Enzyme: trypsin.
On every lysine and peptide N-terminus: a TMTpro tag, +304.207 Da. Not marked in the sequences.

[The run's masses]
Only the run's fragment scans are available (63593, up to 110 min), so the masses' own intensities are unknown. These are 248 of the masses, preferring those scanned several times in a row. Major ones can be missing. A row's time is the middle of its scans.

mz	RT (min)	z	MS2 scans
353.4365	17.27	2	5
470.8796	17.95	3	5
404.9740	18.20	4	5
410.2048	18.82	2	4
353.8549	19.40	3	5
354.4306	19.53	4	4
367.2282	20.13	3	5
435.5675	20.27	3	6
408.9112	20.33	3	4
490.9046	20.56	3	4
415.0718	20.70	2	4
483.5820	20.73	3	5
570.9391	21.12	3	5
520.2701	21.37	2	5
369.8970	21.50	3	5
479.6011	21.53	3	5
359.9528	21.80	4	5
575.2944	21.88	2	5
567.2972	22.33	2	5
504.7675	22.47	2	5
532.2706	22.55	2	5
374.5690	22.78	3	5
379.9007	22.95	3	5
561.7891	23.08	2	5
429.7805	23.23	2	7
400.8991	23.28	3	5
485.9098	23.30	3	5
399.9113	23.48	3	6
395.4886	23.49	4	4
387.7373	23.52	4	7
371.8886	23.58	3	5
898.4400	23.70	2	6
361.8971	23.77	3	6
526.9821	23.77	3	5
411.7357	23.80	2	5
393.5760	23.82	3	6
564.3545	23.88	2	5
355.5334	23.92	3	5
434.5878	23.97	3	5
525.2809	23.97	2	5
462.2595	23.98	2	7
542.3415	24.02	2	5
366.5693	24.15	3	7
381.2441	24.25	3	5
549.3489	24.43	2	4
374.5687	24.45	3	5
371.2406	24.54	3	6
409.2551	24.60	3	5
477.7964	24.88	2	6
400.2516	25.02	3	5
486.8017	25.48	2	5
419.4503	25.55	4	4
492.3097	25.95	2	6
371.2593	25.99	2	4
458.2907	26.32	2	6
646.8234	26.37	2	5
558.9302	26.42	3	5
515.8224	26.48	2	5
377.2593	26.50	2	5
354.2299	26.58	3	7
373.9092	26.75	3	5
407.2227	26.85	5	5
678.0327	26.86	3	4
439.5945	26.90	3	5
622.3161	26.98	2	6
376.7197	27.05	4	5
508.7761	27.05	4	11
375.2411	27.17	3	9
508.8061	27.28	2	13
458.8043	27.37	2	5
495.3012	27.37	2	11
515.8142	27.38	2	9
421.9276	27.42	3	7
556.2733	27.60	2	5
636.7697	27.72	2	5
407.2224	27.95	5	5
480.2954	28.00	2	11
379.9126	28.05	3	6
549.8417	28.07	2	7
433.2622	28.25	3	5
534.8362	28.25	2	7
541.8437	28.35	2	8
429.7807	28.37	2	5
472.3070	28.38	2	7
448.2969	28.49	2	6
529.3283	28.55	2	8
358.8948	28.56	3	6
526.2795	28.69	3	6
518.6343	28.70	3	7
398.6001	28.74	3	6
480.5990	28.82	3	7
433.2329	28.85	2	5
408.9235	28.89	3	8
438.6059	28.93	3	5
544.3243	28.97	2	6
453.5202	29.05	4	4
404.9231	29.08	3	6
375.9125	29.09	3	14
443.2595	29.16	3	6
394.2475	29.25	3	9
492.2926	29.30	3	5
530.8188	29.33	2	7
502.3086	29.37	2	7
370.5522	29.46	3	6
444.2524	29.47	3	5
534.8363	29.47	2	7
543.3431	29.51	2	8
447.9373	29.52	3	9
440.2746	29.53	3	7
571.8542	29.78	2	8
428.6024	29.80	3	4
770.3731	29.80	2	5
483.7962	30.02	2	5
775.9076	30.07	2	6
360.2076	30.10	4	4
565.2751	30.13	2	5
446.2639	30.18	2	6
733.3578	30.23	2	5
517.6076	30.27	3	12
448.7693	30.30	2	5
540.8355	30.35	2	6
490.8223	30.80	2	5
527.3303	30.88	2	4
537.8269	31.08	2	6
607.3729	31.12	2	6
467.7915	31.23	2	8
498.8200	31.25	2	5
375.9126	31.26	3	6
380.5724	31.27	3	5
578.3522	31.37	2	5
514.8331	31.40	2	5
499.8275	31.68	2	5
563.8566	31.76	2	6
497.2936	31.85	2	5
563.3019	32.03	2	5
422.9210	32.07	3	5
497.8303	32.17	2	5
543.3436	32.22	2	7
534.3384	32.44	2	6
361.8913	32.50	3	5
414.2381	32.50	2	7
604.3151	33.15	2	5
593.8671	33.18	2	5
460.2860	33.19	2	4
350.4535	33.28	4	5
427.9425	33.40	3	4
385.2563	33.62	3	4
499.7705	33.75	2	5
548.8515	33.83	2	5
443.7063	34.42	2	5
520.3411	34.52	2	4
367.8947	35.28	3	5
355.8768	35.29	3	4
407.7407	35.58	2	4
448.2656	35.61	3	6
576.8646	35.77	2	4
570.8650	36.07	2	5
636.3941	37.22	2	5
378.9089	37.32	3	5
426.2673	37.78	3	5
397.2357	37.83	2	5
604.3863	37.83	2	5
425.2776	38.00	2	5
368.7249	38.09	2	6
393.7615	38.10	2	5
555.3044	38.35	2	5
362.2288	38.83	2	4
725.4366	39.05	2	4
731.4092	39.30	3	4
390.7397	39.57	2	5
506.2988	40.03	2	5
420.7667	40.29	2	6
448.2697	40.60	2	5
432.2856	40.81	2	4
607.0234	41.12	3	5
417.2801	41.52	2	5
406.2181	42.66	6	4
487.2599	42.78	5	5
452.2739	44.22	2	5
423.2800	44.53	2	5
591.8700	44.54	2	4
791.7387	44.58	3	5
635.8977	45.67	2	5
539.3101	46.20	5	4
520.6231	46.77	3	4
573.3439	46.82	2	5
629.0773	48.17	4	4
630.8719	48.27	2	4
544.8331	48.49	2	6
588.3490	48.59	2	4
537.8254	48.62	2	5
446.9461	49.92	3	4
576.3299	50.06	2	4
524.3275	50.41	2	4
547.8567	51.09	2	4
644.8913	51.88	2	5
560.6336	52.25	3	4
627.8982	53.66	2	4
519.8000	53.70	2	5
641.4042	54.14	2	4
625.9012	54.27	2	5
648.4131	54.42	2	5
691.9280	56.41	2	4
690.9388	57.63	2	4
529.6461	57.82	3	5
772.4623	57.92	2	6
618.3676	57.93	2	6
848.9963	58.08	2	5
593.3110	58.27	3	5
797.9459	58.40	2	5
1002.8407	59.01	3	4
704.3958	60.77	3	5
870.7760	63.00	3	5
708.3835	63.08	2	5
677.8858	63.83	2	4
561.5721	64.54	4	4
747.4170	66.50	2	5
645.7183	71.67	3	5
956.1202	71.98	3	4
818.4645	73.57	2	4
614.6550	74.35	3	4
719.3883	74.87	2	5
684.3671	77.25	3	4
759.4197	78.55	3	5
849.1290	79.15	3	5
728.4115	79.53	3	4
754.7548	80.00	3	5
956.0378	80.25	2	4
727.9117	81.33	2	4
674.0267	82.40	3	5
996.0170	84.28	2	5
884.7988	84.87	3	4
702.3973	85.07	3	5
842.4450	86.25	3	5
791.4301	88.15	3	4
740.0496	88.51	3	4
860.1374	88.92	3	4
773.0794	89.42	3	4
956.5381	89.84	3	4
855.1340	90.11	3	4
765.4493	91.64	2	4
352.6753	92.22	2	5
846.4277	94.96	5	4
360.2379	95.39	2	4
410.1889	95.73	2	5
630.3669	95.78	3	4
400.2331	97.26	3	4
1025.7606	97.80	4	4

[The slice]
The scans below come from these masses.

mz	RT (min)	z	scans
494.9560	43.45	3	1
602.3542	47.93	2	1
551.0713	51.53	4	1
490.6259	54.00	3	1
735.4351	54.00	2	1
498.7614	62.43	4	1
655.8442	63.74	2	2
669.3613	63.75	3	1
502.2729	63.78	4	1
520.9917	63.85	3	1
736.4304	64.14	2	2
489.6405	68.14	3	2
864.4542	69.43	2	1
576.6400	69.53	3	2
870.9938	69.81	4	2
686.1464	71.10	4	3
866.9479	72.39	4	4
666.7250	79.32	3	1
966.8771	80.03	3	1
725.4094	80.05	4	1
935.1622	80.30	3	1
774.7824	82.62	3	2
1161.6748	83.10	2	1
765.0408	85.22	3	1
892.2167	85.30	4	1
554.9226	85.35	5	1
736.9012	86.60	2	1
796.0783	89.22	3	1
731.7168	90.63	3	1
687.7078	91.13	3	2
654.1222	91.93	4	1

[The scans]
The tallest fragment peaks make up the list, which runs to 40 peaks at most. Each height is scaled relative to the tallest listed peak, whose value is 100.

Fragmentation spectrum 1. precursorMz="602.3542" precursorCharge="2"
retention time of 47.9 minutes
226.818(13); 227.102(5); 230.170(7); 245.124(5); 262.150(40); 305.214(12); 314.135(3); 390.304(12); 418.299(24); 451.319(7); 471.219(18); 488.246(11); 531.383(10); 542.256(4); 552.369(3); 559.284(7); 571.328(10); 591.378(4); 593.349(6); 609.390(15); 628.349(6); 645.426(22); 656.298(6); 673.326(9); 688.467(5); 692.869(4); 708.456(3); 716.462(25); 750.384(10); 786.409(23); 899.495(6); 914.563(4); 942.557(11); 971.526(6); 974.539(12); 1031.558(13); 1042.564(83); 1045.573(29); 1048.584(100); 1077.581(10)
Annotation:
| m/z | ion |
|---|---|
| 262.150 | y2 |
| 716.462 | b4 |
| 418.299 | b1 |
| 786.409 | y7 |
| 645.426 | b3 |
| 471.219 | y4-NH3 |
| 305.214 | whole tag |
| 390.304 | a1 |
| 942.557 | b6 |
| 488.246 | y4 |
| 531.383 | b2 |
| 673.326 | y6 |
| 559.284 | y5 |
| 593.349 | prec-H2O(2+) |
| 656.298 | y6-NH3 |
| 688.467 | a4 |
| 245.124 | y2-NH3 |
| 914.563 | a6 |
| 542.256 | y5-NH3 |
| 314.135 | PES internal |
Proposed peptide: IINAPESR
Chance of being right: 0.99

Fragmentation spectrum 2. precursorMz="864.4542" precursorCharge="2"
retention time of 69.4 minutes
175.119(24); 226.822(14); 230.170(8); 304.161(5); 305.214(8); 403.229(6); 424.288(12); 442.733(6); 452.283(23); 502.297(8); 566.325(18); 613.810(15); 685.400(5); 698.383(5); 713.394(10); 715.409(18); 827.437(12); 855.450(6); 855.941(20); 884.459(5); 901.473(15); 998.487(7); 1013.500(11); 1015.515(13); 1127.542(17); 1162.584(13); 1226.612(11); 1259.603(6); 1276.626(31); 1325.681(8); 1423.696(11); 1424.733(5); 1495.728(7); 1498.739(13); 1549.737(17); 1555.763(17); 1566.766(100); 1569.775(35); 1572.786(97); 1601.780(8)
Annotation:
| m/z | ion |
|---|---|
| 1276.626 | y11 |
| 175.119 | y1 |
| 452.283 | b1 |
| 855.941 | prec-NH3(2+) |
| 566.325 | b2 |
| 715.409 | y6 |
| 1127.542 | b7 |
| 901.473 | y8 |
| 1015.515 | y9 |
| 1162.584 | y10 |
| 827.437 | b4 |
| 424.288 | a1 |
| 1013.500 | b6 |
| 1226.612 | b8 |
| 713.394 | b3 |
| 1325.681 | b9 |
| 305.214 | whole tag |
| 502.297 | y4 |
| 998.487 | y9-NH3 |
| 403.229 | y3 |
| 1259.603 | y11-NH3 |
| 855.450 | prec-H2O(2+) |
| 698.383 | y6-NH3 |
| 884.459 | b5 |
| 304.161 | y2 |
| 685.400 | a3 |
Proposed peptide: FNFNGENVVVER
Chance of being right: 0.99

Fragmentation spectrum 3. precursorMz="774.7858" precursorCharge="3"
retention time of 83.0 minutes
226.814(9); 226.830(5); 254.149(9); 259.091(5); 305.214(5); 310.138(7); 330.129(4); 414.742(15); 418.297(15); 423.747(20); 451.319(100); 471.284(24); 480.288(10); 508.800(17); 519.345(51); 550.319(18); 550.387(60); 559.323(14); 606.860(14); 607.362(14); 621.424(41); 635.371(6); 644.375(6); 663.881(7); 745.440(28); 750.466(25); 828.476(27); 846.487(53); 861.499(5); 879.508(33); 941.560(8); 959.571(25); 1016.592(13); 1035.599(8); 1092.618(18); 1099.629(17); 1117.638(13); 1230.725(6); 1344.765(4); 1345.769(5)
Annotation:
| m/z | ion |
|---|---|
| 451.319 | y1 |
| 550.387 | y2 |
| 846.487 | b5 |
| 519.345 | b2 |
| 621.424 | y3 |
| 879.508 | y5 |
| 745.440 | b4 |
| 828.476 | b5-H2O |
| 750.466 | y4 |
| 959.571 | b6 |
| 1092.618 | y8 |
| 1099.629 | b8-H2O |
| 418.297 | b1 |
| 1016.592 | b7 |
| 1117.638 | b8 |
| 941.560 | b6-H2O |
| 1035.599 | y7 |
| 1230.725 | b9 |
| 259.091 | EE internal |
| 861.499 | y5-H2O |
| 305.214 | whole tag |
| 1345.769 | y11-H2O |
| 330.129 | EEA internal |
| 1344.765 | b11 |
Proposed peptide: LTPETIGTLGGVEEAVK
Chance of being right: 0.99

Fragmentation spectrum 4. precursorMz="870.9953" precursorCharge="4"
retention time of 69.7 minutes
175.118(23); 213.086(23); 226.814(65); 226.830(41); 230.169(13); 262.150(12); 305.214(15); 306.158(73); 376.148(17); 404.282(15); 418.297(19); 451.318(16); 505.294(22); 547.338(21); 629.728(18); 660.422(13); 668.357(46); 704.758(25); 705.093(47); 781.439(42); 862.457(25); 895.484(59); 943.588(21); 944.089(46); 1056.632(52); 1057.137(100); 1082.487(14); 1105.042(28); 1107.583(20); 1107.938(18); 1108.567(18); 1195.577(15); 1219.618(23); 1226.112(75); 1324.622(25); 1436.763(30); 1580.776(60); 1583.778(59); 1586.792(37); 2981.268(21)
Annotation:
| m/z | ion |
|---|---|
| 1057.137 | y10(2+) 13C |
| 895.484 | b5 |
| 1056.632 | y10(2+) |
| 705.093 | y10(3+) 13C |
| 944.089 | y8(2+) 13C |
| 668.357 | b3 |
| 781.439 | b4 |
| 704.758 | y10(3+) |
| 505.294 | b2 |
| 943.588 | y8(2+) |
| 376.148 | PDY internal |
| 451.318 | y1 |
| 305.214 | whole tag |
Proposed peptide: AEYINPDYVPEPEKMNVKK
Chance of being right: 0.90

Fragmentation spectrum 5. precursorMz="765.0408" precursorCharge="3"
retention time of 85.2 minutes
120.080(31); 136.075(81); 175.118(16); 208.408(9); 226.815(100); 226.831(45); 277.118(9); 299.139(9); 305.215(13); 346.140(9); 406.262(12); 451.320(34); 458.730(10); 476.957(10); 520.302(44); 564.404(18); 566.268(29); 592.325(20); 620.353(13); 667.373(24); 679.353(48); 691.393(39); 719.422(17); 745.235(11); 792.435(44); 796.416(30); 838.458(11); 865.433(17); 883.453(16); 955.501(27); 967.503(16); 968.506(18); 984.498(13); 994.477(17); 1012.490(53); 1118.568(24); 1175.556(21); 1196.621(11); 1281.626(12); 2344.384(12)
Annotation:
| m/z | ion |
|---|---|
| 136.075 | Y immonium |
| 1012.490 | b6 |
| 679.353 | y5 |
| 792.435 | y6 |
| 520.302 | b2 |
| 120.080 | F immonium |
| 796.416 | b4 |
| 566.268 | y4 |
| 955.501 | y7 |
| 667.373 | b3 |
| 1118.568 | y8 |
| 1175.556 | b7 |
| 994.477 | b6-H2O |
| 865.433 | b5-H2O |
| 175.118 | y1 |
| 883.453 | b5 |
| 984.498 | a6 |
| 305.215 | whole tag |
| 406.262 | b1 |
| 1281.626 | y9 |
| 277.118 | FE internal |
Proposed peptide: TNFESEYYYLLNNYR
Chance of being right: 0.99

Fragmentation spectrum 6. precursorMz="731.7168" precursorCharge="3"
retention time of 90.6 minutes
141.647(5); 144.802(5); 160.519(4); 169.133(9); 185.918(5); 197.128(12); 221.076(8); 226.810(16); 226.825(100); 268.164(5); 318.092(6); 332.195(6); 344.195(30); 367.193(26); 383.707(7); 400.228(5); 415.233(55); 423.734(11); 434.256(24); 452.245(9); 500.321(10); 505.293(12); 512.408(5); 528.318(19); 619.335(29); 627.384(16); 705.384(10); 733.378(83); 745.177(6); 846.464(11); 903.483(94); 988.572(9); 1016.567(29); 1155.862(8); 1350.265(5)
Annotation:
| m/z | ion |
|---|---|
| 903.483 | b6 |
| 733.378 | b4 |
| 415.233 | PVFA internal |
| 344.195 | PVF internal |
| 619.335 | b3 |
| 1016.567 | b7 |
| 434.256 | b1 |
| 528.318 | PVFAI internal |
| 627.384 | PVFAIV internal |
| 505.293 | b2 |
| 197.128 | PV internal |
| 846.464 | b5 |
| 705.384 | a4 |
| 988.572 | a7 |
| 169.133 | PV-CO internal |
| 221.076 | y2 |
| 318.092 | y3-NH3 |
| 332.195 | FAI internal |
| 268.164 | GIP internal |
Proposed peptide: EANNLGIPVFAIVDTNSD
Chance of being right: 0.90

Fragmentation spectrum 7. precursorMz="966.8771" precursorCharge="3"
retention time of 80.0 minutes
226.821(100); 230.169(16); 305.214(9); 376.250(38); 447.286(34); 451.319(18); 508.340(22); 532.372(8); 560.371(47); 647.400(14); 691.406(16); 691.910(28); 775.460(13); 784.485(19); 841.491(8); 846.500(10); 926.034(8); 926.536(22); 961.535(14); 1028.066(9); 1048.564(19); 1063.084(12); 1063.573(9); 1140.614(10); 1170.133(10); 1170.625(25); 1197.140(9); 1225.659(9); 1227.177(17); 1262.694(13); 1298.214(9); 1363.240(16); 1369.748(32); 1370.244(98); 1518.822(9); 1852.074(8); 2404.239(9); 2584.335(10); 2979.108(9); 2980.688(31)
Annotation:
| m/z | ion |
|---|---|
| 560.371 | b3 |
| 376.250 | b1 |
| 447.286 | b2 |
| 1170.625 | y19(2+) 13C |
| 508.340 | y2 |
| 1048.564 | b8 |
| 784.485 | y4 |
| 451.319 | y1 |
| 691.406 | y9(2+) |
| 647.400 | b4 |
| 775.460 | b5 |
| 1170.133 | y19(2+) |
| 846.500 | b6 |
| 305.214 | whole tag |
| 926.034 | y14(2+) |
| 532.372 | a3 |
Proposed peptide: AAISQASDVAALDNVRVEYLGK
Chance of being right: 0.99

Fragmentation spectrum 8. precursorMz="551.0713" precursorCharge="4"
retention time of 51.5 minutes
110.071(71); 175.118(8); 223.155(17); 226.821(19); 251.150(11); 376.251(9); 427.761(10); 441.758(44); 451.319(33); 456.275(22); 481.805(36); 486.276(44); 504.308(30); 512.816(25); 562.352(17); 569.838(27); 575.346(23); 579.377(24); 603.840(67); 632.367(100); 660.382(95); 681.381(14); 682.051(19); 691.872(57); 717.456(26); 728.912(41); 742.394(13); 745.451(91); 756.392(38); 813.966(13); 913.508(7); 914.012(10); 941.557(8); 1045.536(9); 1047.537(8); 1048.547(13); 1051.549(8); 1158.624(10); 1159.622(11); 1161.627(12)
Annotation:
| m/z | ion |
|---|---|
| 632.367 | b5 |
| 660.382 | y9(2+) |
| 745.451 | b6 |
| 110.071 | H immonium |
| 603.840 | y8(2+) |
| 486.276 | y10(3+) |
| 441.758 | b7(2+) |
| 728.912 | y10(2+) |
| 481.805 | y6(2+) |
| 504.308 | b3 |
| 717.456 | a6 |
| 575.346 | b4 |
| 226.821 | y3(3+) |
| 223.155 | LH-CO internal |
| 813.966 | y12(2+) |
| 251.150 | LH internal |
| 914.012 | y15(2+) 13C |
| 376.251 | b1 |
| 175.118 | y1 |
| 913.508 | y15(2+) |
Proposed peptide: AGAAGLHIEDQVGAKR
Chance of being right: 0.99

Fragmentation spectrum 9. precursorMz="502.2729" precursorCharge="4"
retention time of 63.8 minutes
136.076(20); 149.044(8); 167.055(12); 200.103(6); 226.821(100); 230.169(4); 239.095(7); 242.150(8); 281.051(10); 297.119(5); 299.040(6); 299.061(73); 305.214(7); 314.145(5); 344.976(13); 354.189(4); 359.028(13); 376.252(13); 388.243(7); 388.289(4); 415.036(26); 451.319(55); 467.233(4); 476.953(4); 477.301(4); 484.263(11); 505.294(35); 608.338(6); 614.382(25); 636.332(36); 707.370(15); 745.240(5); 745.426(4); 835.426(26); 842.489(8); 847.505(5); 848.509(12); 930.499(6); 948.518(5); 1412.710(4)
Annotation:
| m/z | ion |
|---|---|
| 451.319 | y1 |
| 636.332 | b3 |
| 505.294 | b2 |
| 835.426 | b5 |
| 614.382 | y2 |
| 136.076 | Y immonium |
| 707.370 | b4 |
| 376.252 | b1 |
| 242.150 | QI internal |
| 305.214 | whole tag |
| 930.499 | y5 |
| 608.338 | a3 |
| 200.103 | AQ internal |
| 314.145 | QGQ internal |
| 948.518 | b6 |
| 477.301 | a2 |
| 745.426 | y3 |
Proposed peptide: AEMAQIQGQMYK
Chance of being right: 0.50
Next best: AEMAQLQGQMYK (confidence 0.50)
These differ only by I and L, which have the same mass.

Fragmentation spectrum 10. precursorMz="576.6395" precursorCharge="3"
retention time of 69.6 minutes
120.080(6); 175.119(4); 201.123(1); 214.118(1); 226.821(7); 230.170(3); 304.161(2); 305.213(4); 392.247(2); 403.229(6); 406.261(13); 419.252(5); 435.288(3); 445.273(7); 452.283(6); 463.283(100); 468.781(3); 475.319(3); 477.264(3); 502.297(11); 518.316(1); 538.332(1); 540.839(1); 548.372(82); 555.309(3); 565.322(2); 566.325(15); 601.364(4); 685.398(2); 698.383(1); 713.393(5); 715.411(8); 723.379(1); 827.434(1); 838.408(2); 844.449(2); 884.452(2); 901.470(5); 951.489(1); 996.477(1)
The same neutral mass as scan 2, at another charge and at about the same time. Recurring here: scan 2's b4, b5, y1, y2, y3, y4, y6 and y8.
Annotation:
| m/z | ion |
|---|---|
| 566.325 | b2 |
| 502.297 | y4 |
| 715.411 | y6 |
| 403.229 | y3 |
| 120.080 | F immonium |
| 452.283 | b1 |
| 713.393 | b3 |
| 901.470 | y8 |
| 305.213 | whole tag |
| 175.119 | y1 |
| 601.364 | y5 |
| 685.398 | a3 |
| 884.452 | b5 |
| 844.449 | y7 |
| 304.161 | y2 |
| 827.434 | b4 |
| 538.332 | a2 |
| 698.383 | y6-NH3 |
| 996.477 | b6-NH3 |
Proposed peptide: FNFNGENVVVER
Chance of being right: 0.99

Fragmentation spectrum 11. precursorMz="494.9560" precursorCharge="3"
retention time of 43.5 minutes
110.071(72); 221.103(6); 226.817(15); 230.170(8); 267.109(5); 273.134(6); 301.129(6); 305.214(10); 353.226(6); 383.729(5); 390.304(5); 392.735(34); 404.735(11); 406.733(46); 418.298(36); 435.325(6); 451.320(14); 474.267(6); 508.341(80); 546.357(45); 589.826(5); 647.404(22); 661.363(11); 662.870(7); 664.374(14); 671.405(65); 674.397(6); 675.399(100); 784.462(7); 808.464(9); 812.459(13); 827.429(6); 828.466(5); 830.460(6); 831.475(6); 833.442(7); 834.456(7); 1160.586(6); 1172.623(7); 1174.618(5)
Annotation:
| m/z | ion |
|---|---|
| 675.399 | b3 |
| 508.341 | y2 |
| 110.071 | H immonium |
| 671.405 | y3 |
| 406.733 | b4(2+) |
| 546.357 | b2 |
| 418.298 | b1 |
| 647.404 | a3 |
| 451.320 | y1 |
| 812.459 | b4 |
| 404.735 | y4(2+) |
| 305.214 | whole tag |
| 808.464 | y4 |
| 784.462 | a4 |
| 273.134 | HY-CO internal |
| 301.129 | HY internal |
| 390.304 | a1 |
| 267.109 | EH internal |
Proposed peptide: LQEHYGK
Chance of being right: 0.99

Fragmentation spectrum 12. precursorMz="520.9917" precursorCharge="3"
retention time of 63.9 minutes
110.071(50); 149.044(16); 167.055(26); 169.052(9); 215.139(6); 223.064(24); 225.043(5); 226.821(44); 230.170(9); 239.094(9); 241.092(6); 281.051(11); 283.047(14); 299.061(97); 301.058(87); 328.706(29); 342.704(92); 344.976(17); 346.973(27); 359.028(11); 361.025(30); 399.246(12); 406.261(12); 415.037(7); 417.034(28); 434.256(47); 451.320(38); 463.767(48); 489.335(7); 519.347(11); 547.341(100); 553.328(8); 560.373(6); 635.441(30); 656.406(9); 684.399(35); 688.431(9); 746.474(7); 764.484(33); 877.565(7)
Annotation:
| m/z | ion |
|---|---|
| 547.341 | b2 |
| 342.704 | b3(2+) |
| 110.071 | H immonium |
| 463.767 | b5(2+) |
| 434.256 | b1 |
| 451.320 | y1 |
| 684.399 | b3 |
| 764.484 | y4 |
| 635.441 | y3 |
| 406.261 | a1 |
| 399.246 | b4(2+) |
| 519.347 | a2 |
| 656.406 | a3 |
| 746.474 | y4-H2O |
| 877.565 | y5 |
Proposed peptide: EIHIEIAK
Chance of being right: 0.99

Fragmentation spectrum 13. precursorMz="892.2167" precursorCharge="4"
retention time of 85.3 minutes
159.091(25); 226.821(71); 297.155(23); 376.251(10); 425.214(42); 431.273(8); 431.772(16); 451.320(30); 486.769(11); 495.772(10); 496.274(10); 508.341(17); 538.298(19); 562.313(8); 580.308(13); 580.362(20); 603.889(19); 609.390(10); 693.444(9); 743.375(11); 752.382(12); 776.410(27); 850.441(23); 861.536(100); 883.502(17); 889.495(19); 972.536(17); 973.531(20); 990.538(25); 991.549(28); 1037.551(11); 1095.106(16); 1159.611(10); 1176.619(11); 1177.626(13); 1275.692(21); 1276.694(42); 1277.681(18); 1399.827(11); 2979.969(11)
Annotation:
| m/z | ion |
|---|---|
| 451.320 | y1 |
| 850.441 | b13(2+) |
| 508.341 | y2 |
| 883.502 | b6 |
| 752.382 | b11(2+) |
| 743.375 | b11-H2O(2+) |
| 376.251 | b1 |
| 609.390 | y3 |
Proposed peptide: AAHEGLPQM[+15.9949]TFPVPDGIVFANIDSETGK
Chance of being right: 0.90

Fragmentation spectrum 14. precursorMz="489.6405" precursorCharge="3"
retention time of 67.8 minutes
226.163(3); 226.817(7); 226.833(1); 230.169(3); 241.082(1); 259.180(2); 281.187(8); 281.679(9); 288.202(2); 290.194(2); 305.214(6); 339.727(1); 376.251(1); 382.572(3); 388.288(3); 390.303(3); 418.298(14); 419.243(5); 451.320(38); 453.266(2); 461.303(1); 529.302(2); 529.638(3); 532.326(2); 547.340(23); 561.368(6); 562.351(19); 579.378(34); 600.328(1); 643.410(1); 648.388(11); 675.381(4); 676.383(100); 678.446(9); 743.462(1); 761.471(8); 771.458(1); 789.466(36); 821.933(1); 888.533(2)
Annotation:
| m/z | ion |
|---|---|
| 676.383 | b3 |
| 451.320 | y1 |
| 789.466 | b4 |
| 579.378 | y2 |
| 547.340 | b2 |
| 562.351 | y2-NH3 |
| 418.298 | b1 |
| 648.388 | a3 |
| 678.446 | y3 |
| 281.679 | y2-NH3(2+) |
| 761.471 | a4 |
| 561.368 | y2-H2O |
| 305.214 | whole tag |
| 390.303 | a1 |
| 226.163 | y1(2+) |
| 888.533 | b5 |
| 290.194 | y2(2+) |
| 339.727 | y3(2+) |
| 771.458 | b4-H2O |
Proposed peptide: LEEIVQK
Chance of being right: 0.98

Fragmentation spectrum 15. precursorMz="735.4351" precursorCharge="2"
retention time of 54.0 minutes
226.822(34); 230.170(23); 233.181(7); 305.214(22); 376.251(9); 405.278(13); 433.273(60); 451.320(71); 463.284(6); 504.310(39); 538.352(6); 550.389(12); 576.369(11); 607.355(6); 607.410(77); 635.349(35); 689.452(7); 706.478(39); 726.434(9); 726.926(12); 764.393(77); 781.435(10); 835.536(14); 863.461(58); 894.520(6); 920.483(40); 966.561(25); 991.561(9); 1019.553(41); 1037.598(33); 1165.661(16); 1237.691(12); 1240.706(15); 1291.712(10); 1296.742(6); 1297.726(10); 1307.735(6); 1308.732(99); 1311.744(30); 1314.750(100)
Annotation:
| m/z | ion |
|---|---|
| 607.410 | y3 |
| 764.393 | b4 |
| 451.320 | y1 |
| 433.273 | b1 |
| 863.461 | b5 |
| 1019.553 | b7 |
| 920.483 | b6 |
| 706.478 | y4 |
| 504.310 | b2 |
| 635.349 | b3 |
| 1037.598 | y7 |
| 966.561 | y6 |
| 305.214 | whole tag |
| 405.278 | a1 |
| 550.389 | y2 |
| 726.926 | prec-NH3(2+) |
| 991.561 | a7 |
| 726.434 | prec-H2O(2+) |
| 689.452 | y4-NH3 |
| 607.355 | a3 |
Proposed peptide: QAMEVGVK
Chance of being right: 0.99

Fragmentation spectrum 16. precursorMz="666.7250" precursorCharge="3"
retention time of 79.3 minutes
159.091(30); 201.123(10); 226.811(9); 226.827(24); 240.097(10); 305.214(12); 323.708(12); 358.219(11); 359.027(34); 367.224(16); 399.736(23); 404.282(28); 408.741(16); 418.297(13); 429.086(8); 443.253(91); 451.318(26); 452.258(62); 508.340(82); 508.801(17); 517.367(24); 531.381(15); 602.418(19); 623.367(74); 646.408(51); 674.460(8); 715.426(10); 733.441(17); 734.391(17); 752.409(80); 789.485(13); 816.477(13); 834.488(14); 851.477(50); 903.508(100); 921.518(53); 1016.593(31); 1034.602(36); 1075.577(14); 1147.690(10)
Annotation:
| m/z | ion |
|---|---|
| 903.508 | b6-H2O |
| 508.340 | y2 |
| 752.409 | y4 |
| 623.367 | y3 |
| 921.518 | b6 |
| 646.408 | b3 |
| 851.477 | y5 |
| 1034.602 | b7 |
| 1016.593 | b7-H2O |
| 404.282 | b1 |
| 451.318 | y1 |
| 517.367 | b2 |
| 733.441 | b4 |
| 834.488 | b5 |
| 816.477 | b5-H2O |
| 305.214 | whole tag |
| 715.426 | b4-H2O |
| 1147.690 | b8 |
| 201.123 | SL internal |
Proposed peptide: VLESTSLIVEDGK
Chance of being right: 0.99

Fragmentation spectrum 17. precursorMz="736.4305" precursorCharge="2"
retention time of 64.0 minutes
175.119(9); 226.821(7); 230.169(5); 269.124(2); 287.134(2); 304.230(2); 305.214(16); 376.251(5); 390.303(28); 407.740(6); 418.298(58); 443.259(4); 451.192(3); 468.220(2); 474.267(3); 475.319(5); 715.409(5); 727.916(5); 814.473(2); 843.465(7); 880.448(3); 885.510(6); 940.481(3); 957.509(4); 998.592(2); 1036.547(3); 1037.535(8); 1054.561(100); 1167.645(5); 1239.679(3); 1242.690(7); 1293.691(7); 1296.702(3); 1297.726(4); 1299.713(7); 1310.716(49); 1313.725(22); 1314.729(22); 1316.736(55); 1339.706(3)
Annotation:
| m/z | ion |
|---|---|
| 1054.561 | y11 |
| 418.298 | b1 |
| 390.303 | a1 |
| 305.214 | whole tag |
| 175.119 | y1 |
| 1037.535 | y11-NH3 |
| 843.465 | y9 |
| 885.510 | b7 |
| 727.916 | prec-NH3(2+) |
| 715.409 | y7 |
| 957.509 | y10 |
| 474.267 | y4 |
| 940.481 | y10-NH3 |
| 1036.547 | y11-H2O |
| 269.124 | PNG internal |
| 468.220 | PNGAGA internal |
| 814.473 | b6 |
| 287.134 | y2-NH3 |
| 998.592 | b8 |
Proposed peptide: LPNGAGALGIER
Chance of being right: 0.99

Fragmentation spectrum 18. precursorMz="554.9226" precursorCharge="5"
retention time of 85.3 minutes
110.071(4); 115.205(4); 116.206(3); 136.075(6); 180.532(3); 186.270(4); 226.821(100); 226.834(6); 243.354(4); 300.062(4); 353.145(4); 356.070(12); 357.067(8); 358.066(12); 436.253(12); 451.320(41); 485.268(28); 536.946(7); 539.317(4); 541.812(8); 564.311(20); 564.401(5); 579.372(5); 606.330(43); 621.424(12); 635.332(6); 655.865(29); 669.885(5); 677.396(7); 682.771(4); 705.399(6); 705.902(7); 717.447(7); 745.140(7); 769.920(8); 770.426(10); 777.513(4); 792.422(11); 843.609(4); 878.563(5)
Annotation:
| m/z | ion |
|---|---|
| 606.330 | b8(2+) |
| 451.320 | y1 |
| 655.865 | b9(2+) |
| 485.268 | b6(2+) |
| 621.424 | y3 |
| 770.426 | b11(2+) 13C |
| 769.920 | b11(2+) |
| 541.812 | b7(2+) |
| 717.447 | b4 |
| 705.902 | b10(2+) 13C |
| 705.399 | b10(2+) |
| 564.401 | y2 |
| 878.563 | y6 |
| 777.513 | y5 |
| 110.071 | H immonium |
Proposed peptide: EAVLHDLEVVEPSGLTGVGLK
Chance of being right: 0.99

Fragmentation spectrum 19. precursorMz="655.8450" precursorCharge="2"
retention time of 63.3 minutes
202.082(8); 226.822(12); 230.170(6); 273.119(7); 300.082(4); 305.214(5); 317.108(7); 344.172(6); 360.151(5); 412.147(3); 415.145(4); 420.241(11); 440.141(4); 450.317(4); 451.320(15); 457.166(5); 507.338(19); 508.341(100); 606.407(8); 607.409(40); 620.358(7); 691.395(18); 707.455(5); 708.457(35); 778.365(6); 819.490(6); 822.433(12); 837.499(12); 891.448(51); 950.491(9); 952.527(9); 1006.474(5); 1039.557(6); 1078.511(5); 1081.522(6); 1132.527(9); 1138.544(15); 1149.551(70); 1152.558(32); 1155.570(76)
Annotation:
| m/z | ion |
|---|---|
| 891.448 | y7 |
| 691.395 | b4 |
| 822.433 | b5 |
| 420.241 | b1 |
| 950.491 | b6 |
| 620.358 | b3 |
| 344.172 | y2-NH3 |
| 778.365 | y6 |
| 305.214 | whole tag |
Proposed peptide: DISAMQWR
Chance of being right: 0.99

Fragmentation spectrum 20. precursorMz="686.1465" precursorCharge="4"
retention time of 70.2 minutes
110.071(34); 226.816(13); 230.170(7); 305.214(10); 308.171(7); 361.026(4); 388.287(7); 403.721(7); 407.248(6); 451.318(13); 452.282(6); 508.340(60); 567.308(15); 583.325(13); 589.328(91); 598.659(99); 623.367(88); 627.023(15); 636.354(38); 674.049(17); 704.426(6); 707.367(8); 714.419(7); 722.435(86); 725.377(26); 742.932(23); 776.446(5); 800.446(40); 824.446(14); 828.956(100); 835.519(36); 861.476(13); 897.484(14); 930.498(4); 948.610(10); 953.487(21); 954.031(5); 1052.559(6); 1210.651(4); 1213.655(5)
Annotation:
| m/z | ion |
|---|---|
| 828.956 | b10(2+) |
| 598.659 | b11(3+) |
| 623.367 | y3 |
| 722.435 | y4 |
| 508.340 | y2 |
| 800.446 | b9(2+) |
| 636.354 | b12(3+) |
| 835.519 | y5 |
| 110.071 | H immonium |
| 725.377 | b4 |
| 742.932 | b8(2+) |
| 953.487 | b6 |
| 674.049 | b13(3+) |
| 567.308 | b2 |
| 897.484 | b11(2+) |
| 824.446 | b5 |
| 451.318 | y1 |
| 948.610 | y6 |
| 305.214 | whole tag |
| 707.367 | b4-H2O |
| 308.171 | GHL internal |
| 704.426 | y4-H2O |
| 1052.559 | b7 |
| 452.282 | b1 |
| 776.446 | EVKD internal |
| 954.031 | b12(2+) |
Proposed peptide: FDGTVEVKDGHLIVN[+0.9840]GK
Chance of being right: 0.99

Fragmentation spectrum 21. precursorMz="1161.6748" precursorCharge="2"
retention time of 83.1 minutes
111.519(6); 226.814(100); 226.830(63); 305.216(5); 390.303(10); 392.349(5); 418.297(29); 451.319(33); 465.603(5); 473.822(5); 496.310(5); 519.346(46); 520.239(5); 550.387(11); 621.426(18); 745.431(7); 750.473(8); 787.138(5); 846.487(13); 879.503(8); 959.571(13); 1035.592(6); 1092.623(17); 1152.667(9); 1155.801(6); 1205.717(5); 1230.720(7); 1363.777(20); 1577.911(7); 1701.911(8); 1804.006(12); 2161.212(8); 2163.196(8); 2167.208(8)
The same neutral mass as scan 3, at another charge and at about the same time. Recurring here: scan 3's b9, y1, y2, y3, y4, y5, y7 and y8.
Annotation:
| m/z | ion |
|---|---|
| 519.346 | b2 |
| 451.319 | y1 |
| 418.297 | b1 |
| 1363.777 | y11 |
| 621.426 | y3 |
| 1092.623 | y8 |
| 959.571 | b6 |
| 846.487 | b5 |
| 1804.006 | y15 |
| 550.387 | y2 |
| 390.303 | a1 |
| 1152.667 | prec-H2O(2+) |
| 750.473 | y4 |
| 879.503 | y5 |
| 1701.911 | b14 |
| 1577.911 | y13 |
| 1230.720 | b9 |
| 745.431 | b4 |
| 1035.592 | y7 |
| 1205.717 | y9 |
| 305.216 | whole tag |
Proposed peptide: LTPETIGTLGGVEEAVK
Chance of being right: 0.99

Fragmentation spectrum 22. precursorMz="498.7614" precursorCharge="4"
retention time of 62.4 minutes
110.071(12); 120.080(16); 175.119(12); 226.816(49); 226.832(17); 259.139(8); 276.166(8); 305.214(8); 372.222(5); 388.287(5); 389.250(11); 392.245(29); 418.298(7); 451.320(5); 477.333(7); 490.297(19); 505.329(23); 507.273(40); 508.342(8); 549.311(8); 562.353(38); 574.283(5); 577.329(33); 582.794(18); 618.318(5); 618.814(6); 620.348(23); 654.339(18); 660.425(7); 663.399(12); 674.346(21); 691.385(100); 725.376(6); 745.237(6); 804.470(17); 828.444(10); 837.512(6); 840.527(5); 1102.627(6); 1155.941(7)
Annotation: no ion series assigned
Proposed peptide: unknown

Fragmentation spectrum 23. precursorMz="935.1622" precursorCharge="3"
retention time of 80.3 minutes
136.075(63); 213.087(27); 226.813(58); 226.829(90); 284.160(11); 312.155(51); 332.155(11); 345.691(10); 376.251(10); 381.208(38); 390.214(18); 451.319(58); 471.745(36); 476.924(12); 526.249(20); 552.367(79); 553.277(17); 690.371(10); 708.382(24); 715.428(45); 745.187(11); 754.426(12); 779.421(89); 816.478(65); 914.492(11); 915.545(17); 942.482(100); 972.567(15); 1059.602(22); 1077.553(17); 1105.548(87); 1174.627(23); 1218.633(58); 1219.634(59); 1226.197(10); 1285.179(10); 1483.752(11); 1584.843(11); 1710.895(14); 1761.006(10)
Annotation:
| m/z | ion |
|---|---|
| 942.482 | b7 |
| 779.421 | b6 |
| 1105.548 | b8 |
| 552.367 | y2 |
| 816.478 | y4 |
| 136.075 | Y immonium |
| 1219.634 | b9 13C |
| 1218.633 | b9 |
| 451.319 | y1 |
| 312.155 | PDV internal |
| 715.428 | y3 |
| 213.087 | PD internal |
| 708.382 | b5 |
| 1174.627 | y8 |
| 1059.602 | y7 |
| 526.249 | PDVVD internal |
| 1077.553 | a8 |
| 915.545 | y5 |
| 972.567 | y6 |
| 1584.843 | y12 |
| 914.492 | a7 |
| 690.371 | b5-H2O |
| 376.251 | b1 |
Proposed peptide: ASGTSAYYLPDVVDSGVTYTK via the M+1 peak
Chance of being right: 0.99

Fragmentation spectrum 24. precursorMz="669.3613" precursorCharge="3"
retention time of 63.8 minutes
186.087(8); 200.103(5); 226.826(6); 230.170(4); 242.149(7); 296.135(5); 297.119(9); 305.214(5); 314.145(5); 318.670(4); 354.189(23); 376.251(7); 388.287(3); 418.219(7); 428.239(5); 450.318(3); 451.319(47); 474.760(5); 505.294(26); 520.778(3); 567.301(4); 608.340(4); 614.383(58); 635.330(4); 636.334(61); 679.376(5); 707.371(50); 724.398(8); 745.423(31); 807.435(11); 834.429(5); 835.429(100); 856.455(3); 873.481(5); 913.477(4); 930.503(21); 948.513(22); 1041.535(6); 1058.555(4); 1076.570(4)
Annotation:
| m/z | ion |
|---|---|
| 835.429 | b5 |
| 636.334 | b3 |
| 614.383 | y2 |
| 707.371 | b4 |
| 451.319 | y1 |
| 745.423 | y3 |
| 505.294 | b2 |
| 948.513 | b6 |
| 930.503 | y5 |
| 807.435 | a5 |
| 186.087 | QG internal |
| 376.251 | b1 |
| 242.149 | QI internal |
| 1041.535 | y6-NH3 |
| 200.103 | AQ internal |
| 314.145 | QGQ internal |
| 679.376 | a4 |
| 305.214 | whole tag |
| 873.481 | y4 |
| 1076.570 | b7 |
| 913.477 | y5-NH3 |
| 1058.555 | y6 |
| 608.340 | a3 |
| 856.455 | y4-NH3 |
Proposed peptide: AEMAQIQGQMYK
Chance of being right: 0.50
Next best: AEMAQLQGQMYK (confidence 0.50)
These differ only by I and L, which have the same mass.

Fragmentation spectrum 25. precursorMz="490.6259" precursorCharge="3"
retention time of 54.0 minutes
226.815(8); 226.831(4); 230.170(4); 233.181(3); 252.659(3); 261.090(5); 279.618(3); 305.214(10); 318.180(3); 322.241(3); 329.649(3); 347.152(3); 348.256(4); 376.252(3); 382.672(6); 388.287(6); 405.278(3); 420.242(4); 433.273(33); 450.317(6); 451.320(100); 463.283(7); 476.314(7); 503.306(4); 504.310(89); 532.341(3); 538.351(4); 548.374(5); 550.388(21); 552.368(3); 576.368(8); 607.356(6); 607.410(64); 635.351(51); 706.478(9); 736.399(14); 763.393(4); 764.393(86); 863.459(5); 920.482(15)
Same neutral mass as scan 15, in a different charge state and at about the same time. The peaks in common include that scan's b3, b4, b5, b6, y1, y2, y3 and y4.
Annotation:
| m/z | ion |
|---|---|
| 451.320 | y1 |
| 504.310 | b2 |
| 764.393 | b4 |
| 607.410 | y3 |
| 635.351 | b3 |
| 433.273 | b1 |
| 550.388 | y2 |
| 920.482 | b6 |
| 736.399 | a4 |
| 305.214 | whole tag |
| 706.478 | y4 |
| 476.314 | a2 |
| 607.356 | a3 |
| 261.090 | ME internal |
| 863.459 | b5 |
| 405.278 | a1 |
Proposed peptide: QAMEVGVK
Chance of being right: 0.99

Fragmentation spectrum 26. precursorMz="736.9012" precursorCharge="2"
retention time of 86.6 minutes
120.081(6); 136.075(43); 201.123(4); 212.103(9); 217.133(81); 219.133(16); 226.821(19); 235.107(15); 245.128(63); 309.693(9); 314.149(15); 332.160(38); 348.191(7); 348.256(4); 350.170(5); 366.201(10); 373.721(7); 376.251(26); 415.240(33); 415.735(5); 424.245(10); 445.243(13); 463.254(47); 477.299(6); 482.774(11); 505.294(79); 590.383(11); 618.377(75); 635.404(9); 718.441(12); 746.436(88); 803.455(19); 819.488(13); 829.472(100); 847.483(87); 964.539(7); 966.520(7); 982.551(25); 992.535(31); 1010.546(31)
Annotation:
| m/z | ion |
|---|---|
| 829.472 | b5-H2O |
| 746.436 | b4 |
| 847.483 | b5 |
| 217.133 | PF-CO internal |
| 505.294 | b2 |
| 618.377 | b3 |
| 245.128 | PF internal |
| 463.254 | y4 |
| 136.075 | Y immonium |
| 332.160 | PFS internal |
| 992.535 | b6-H2O |
| 1010.546 | b6 |
| 376.251 | b1 |
| 982.551 | a6 |
| 219.133 | y2 |
| 235.107 | FS internal |
| 314.149 | PFS-H2O internal |
| 819.488 | a5 |
| 445.243 | y4-H2O |
| 718.441 | a4 |
| 590.383 | a3 |
| 366.201 | y3 |
| 348.191 | y3-H2O |
| 477.299 | a2 |
| 120.081 | F immonium |
| 201.123 | y2-H2O |
| 348.256 | a1 |
Proposed peptide: AELQTYPFSI
Chance of being right: 0.99

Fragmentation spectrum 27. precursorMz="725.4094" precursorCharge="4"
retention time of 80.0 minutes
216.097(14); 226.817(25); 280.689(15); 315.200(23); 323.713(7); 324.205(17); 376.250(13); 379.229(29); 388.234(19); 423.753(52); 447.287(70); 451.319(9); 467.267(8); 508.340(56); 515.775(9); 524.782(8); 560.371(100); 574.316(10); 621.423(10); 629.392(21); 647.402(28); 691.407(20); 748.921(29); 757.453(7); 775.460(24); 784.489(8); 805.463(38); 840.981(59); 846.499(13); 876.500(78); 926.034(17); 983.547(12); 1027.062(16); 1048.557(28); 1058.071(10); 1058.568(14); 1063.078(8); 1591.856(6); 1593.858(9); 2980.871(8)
The same neutral mass as scan 7, at another charge and at about the same time. Shared peaks include that scan's b5, b6, b8, y1, y2, y4, y9(2+) and y14(2+).
Annotation:
| m/z | ion |
|---|---|
| 560.371 | b3 |
| 876.500 | y13(2+) |
| 447.287 | b2 |
| 840.981 | y12(2+) |
| 508.340 | y2 |
| 805.463 | y11(2+) |
| 748.921 | y10(2+) |
| 1048.557 | b8 |
| 647.402 | b4 |
| 775.460 | b5 |
| 629.392 | b4-H2O |
| 691.407 | y9(2+) |
| 926.034 | y14(2+) |
| 1027.062 | y16(2+) |
| 216.097 | SQ internal |
| 1058.568 | b18(2+) 13C |
| 846.499 | b6 |
| 376.250 | b1 |
| 983.547 | y15(2+) |
| 621.423 | y3 |
| 1058.071 | b18(2+) |
| 451.319 | y1 |
| 784.489 | y4 |
| 757.453 | b5-H2O |
Proposed peptide: AAISQASDVAALDNVRVEYLGK
Chance of being right: 0.99

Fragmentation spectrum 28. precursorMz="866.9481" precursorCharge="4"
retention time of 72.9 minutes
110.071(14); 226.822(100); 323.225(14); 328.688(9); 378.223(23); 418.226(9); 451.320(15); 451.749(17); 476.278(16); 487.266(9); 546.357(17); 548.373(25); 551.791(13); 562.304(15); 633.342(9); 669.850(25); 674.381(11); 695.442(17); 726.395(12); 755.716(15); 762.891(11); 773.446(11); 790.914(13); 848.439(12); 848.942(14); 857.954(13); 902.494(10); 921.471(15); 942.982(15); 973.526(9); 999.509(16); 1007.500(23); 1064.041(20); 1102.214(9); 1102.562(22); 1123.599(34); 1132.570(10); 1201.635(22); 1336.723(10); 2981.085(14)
Annotation:
| m/z | ion |
|---|---|
| 546.357 | b2 |
| 451.320 | y1 |
| 790.914 | y11(2+) |
| 1336.723 | y9 |
Proposed peptide: LQASGFDFVISDWNM[+15.9949]PNMDGLELLK
Chance of being right: 0.30
Next best: LQASGFDFVISDWNMPNM[+15.9949]DGLELLK (confidence 0.25)
Same sequence; the site is what is uncertain.

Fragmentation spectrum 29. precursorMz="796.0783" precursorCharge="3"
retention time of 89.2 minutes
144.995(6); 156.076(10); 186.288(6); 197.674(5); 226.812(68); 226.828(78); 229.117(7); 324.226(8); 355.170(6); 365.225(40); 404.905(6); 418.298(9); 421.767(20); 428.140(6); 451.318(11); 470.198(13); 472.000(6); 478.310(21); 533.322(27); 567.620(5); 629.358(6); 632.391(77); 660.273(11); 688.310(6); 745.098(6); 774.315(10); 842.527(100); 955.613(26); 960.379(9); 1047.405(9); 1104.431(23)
Annotation:
| m/z | ion |
|---|---|
| 842.527 | b5 |
| 632.391 | b3 |
| 533.322 | b2 |
| 955.613 | b6 |
| 1104.431 | y10 |
| 470.198 | y4 |
| 660.273 | y5 |
| 156.076 | y1 |
| 774.315 | y6 |
| 960.379 | y8 |
| 1047.405 | y9 |
| 418.298 | b1 |
| 324.226 | PLL internal |
| 229.117 | VE internal |
| 355.170 | y3 |
Proposed peptide: LDVPLLVEVGSGENW[+3.9949]DQAH
Chance of being right: 0.45
Next best: IDVPLLVEVGSGENW[+3.9949]DQAH (confidence 0.45)
These differ only by I and L, which have the same mass.

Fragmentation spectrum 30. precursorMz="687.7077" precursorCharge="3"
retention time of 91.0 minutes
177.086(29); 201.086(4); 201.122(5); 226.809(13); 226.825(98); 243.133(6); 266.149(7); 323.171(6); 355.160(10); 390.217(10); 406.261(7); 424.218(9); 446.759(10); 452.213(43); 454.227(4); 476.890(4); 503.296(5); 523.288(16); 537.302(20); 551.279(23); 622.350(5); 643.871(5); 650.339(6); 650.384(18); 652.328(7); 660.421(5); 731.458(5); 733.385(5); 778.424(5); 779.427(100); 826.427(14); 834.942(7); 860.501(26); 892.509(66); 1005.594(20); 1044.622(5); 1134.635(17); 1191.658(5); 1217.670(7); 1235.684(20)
Annotation:
| m/z | ion |
|---|---|
| 779.427 | b4 |
| 892.509 | b5 |
| 452.213 | PPAGE internal |
| 177.086 | y2 |
| 551.279 | PPAGEV internal |
| 537.302 | b2 |
| 1005.594 | b6 |
| 1235.684 | b8 |
| 650.384 | b3 |
| 1134.635 | b7 |
| 826.427 | y9 |
| 355.160 | PAGE internal |
| 1217.670 | b8-H2O |
| 406.261 | b1 |
| 266.149 | PPA internal |
| 243.133 | LE internal |
| 323.171 | PPAG internal |
| 201.122 | VT internal |
| 454.227 | PAGEV internal |
Proposed peptide: TMLELLETPPAGEVVTG
Chance of being right: 0.99

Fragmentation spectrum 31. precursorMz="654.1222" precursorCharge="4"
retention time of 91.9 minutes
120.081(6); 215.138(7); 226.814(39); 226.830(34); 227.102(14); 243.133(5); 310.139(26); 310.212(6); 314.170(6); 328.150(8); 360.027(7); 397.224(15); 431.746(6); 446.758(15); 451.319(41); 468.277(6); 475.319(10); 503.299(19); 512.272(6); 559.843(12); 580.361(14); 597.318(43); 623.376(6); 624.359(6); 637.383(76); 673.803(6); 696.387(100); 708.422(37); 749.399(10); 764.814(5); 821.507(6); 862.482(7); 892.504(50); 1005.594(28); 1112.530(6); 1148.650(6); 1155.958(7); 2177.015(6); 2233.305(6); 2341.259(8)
Annotation:
| m/z | ion |
|---|---|
| 696.387 | b3 |
| 637.383 | y3 |
| 892.504 | b5 |
| 597.318 | b2 |
| 451.319 | y1 |
| 708.422 | y4 |
| 1005.594 | b6 |
| 310.139 | PET-H2O internal |
| 580.361 | y2 |
| 227.102 | PE internal |
| 328.150 | PET internal |
| 215.138 | TL internal |
| 314.170 | IEA internal |
| 821.507 | y5 |
| 1148.650 | y8 |
| 468.277 | b1 |
| 310.212 | PVI internal |
| 623.376 | PVIIEA internal |
| 512.272 | PETLA internal |
| 120.081 | F immonium |
| 243.133 | IE internal |
Proposed peptide: YEVPVIIEAFPETLAGEK
Chance of being right: 0.99

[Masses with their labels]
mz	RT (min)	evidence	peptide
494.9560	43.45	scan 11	LQEHYGK
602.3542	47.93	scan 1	IINAPESR
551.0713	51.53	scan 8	AGAAGLHIEDQVGAKR
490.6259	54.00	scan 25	QAMEVGVK
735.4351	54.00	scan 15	QAMEVGVK
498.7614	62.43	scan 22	unlabelled
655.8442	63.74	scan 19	DISAMQWR
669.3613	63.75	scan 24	AEMAQIQGQMYK (I or L uncertain)
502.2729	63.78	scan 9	AEMAQIQGQMYK (I or L uncertain)
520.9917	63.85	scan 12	EIHIEIAK
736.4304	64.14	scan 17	LPNGAGALGIER
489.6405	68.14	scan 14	LEEIVQK
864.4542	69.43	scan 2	FNFNGENVVVER
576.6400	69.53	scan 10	FNFNGENVVVER
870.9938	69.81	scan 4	AEYINPDYVPEPEKMNVKK
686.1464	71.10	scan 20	FDGTVEVKDGHLIVN[+0.9840]GK
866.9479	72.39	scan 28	LQASGFDFVISDWNM[+15.9949]PNMDGLELLK (only a guess)
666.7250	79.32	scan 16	VLESTSLIVEDGK
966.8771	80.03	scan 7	AAISQASDVAALDNVRVEYLGK
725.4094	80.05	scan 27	AAISQASDVAALDNVRVEYLGK
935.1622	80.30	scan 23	ASGTSAYYLPDVVDSGVTYTK via the M+1 peak
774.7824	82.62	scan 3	LTPETIGTLGGVEEAVK
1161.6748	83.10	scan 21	LTPETIGTLGGVEEAVK
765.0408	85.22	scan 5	TNFESEYYYLLNNYR
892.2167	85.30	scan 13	AAHEGLPQM[+15.9949]TFPVPDGIVFANIDSETGK
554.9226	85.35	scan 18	EAVLHDLEVVEPSGLTGVGLK
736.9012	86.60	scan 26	AELQTYPFSI
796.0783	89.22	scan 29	LDVPLLVEVGSGENW[+3.9949]DQAH (I or L uncertain)
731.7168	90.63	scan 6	EANNLGIPVFAIVDTNSD
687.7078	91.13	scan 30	TMLELLETPPAGEVVTG
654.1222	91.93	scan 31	YEVPVIIEAFPETLAGEK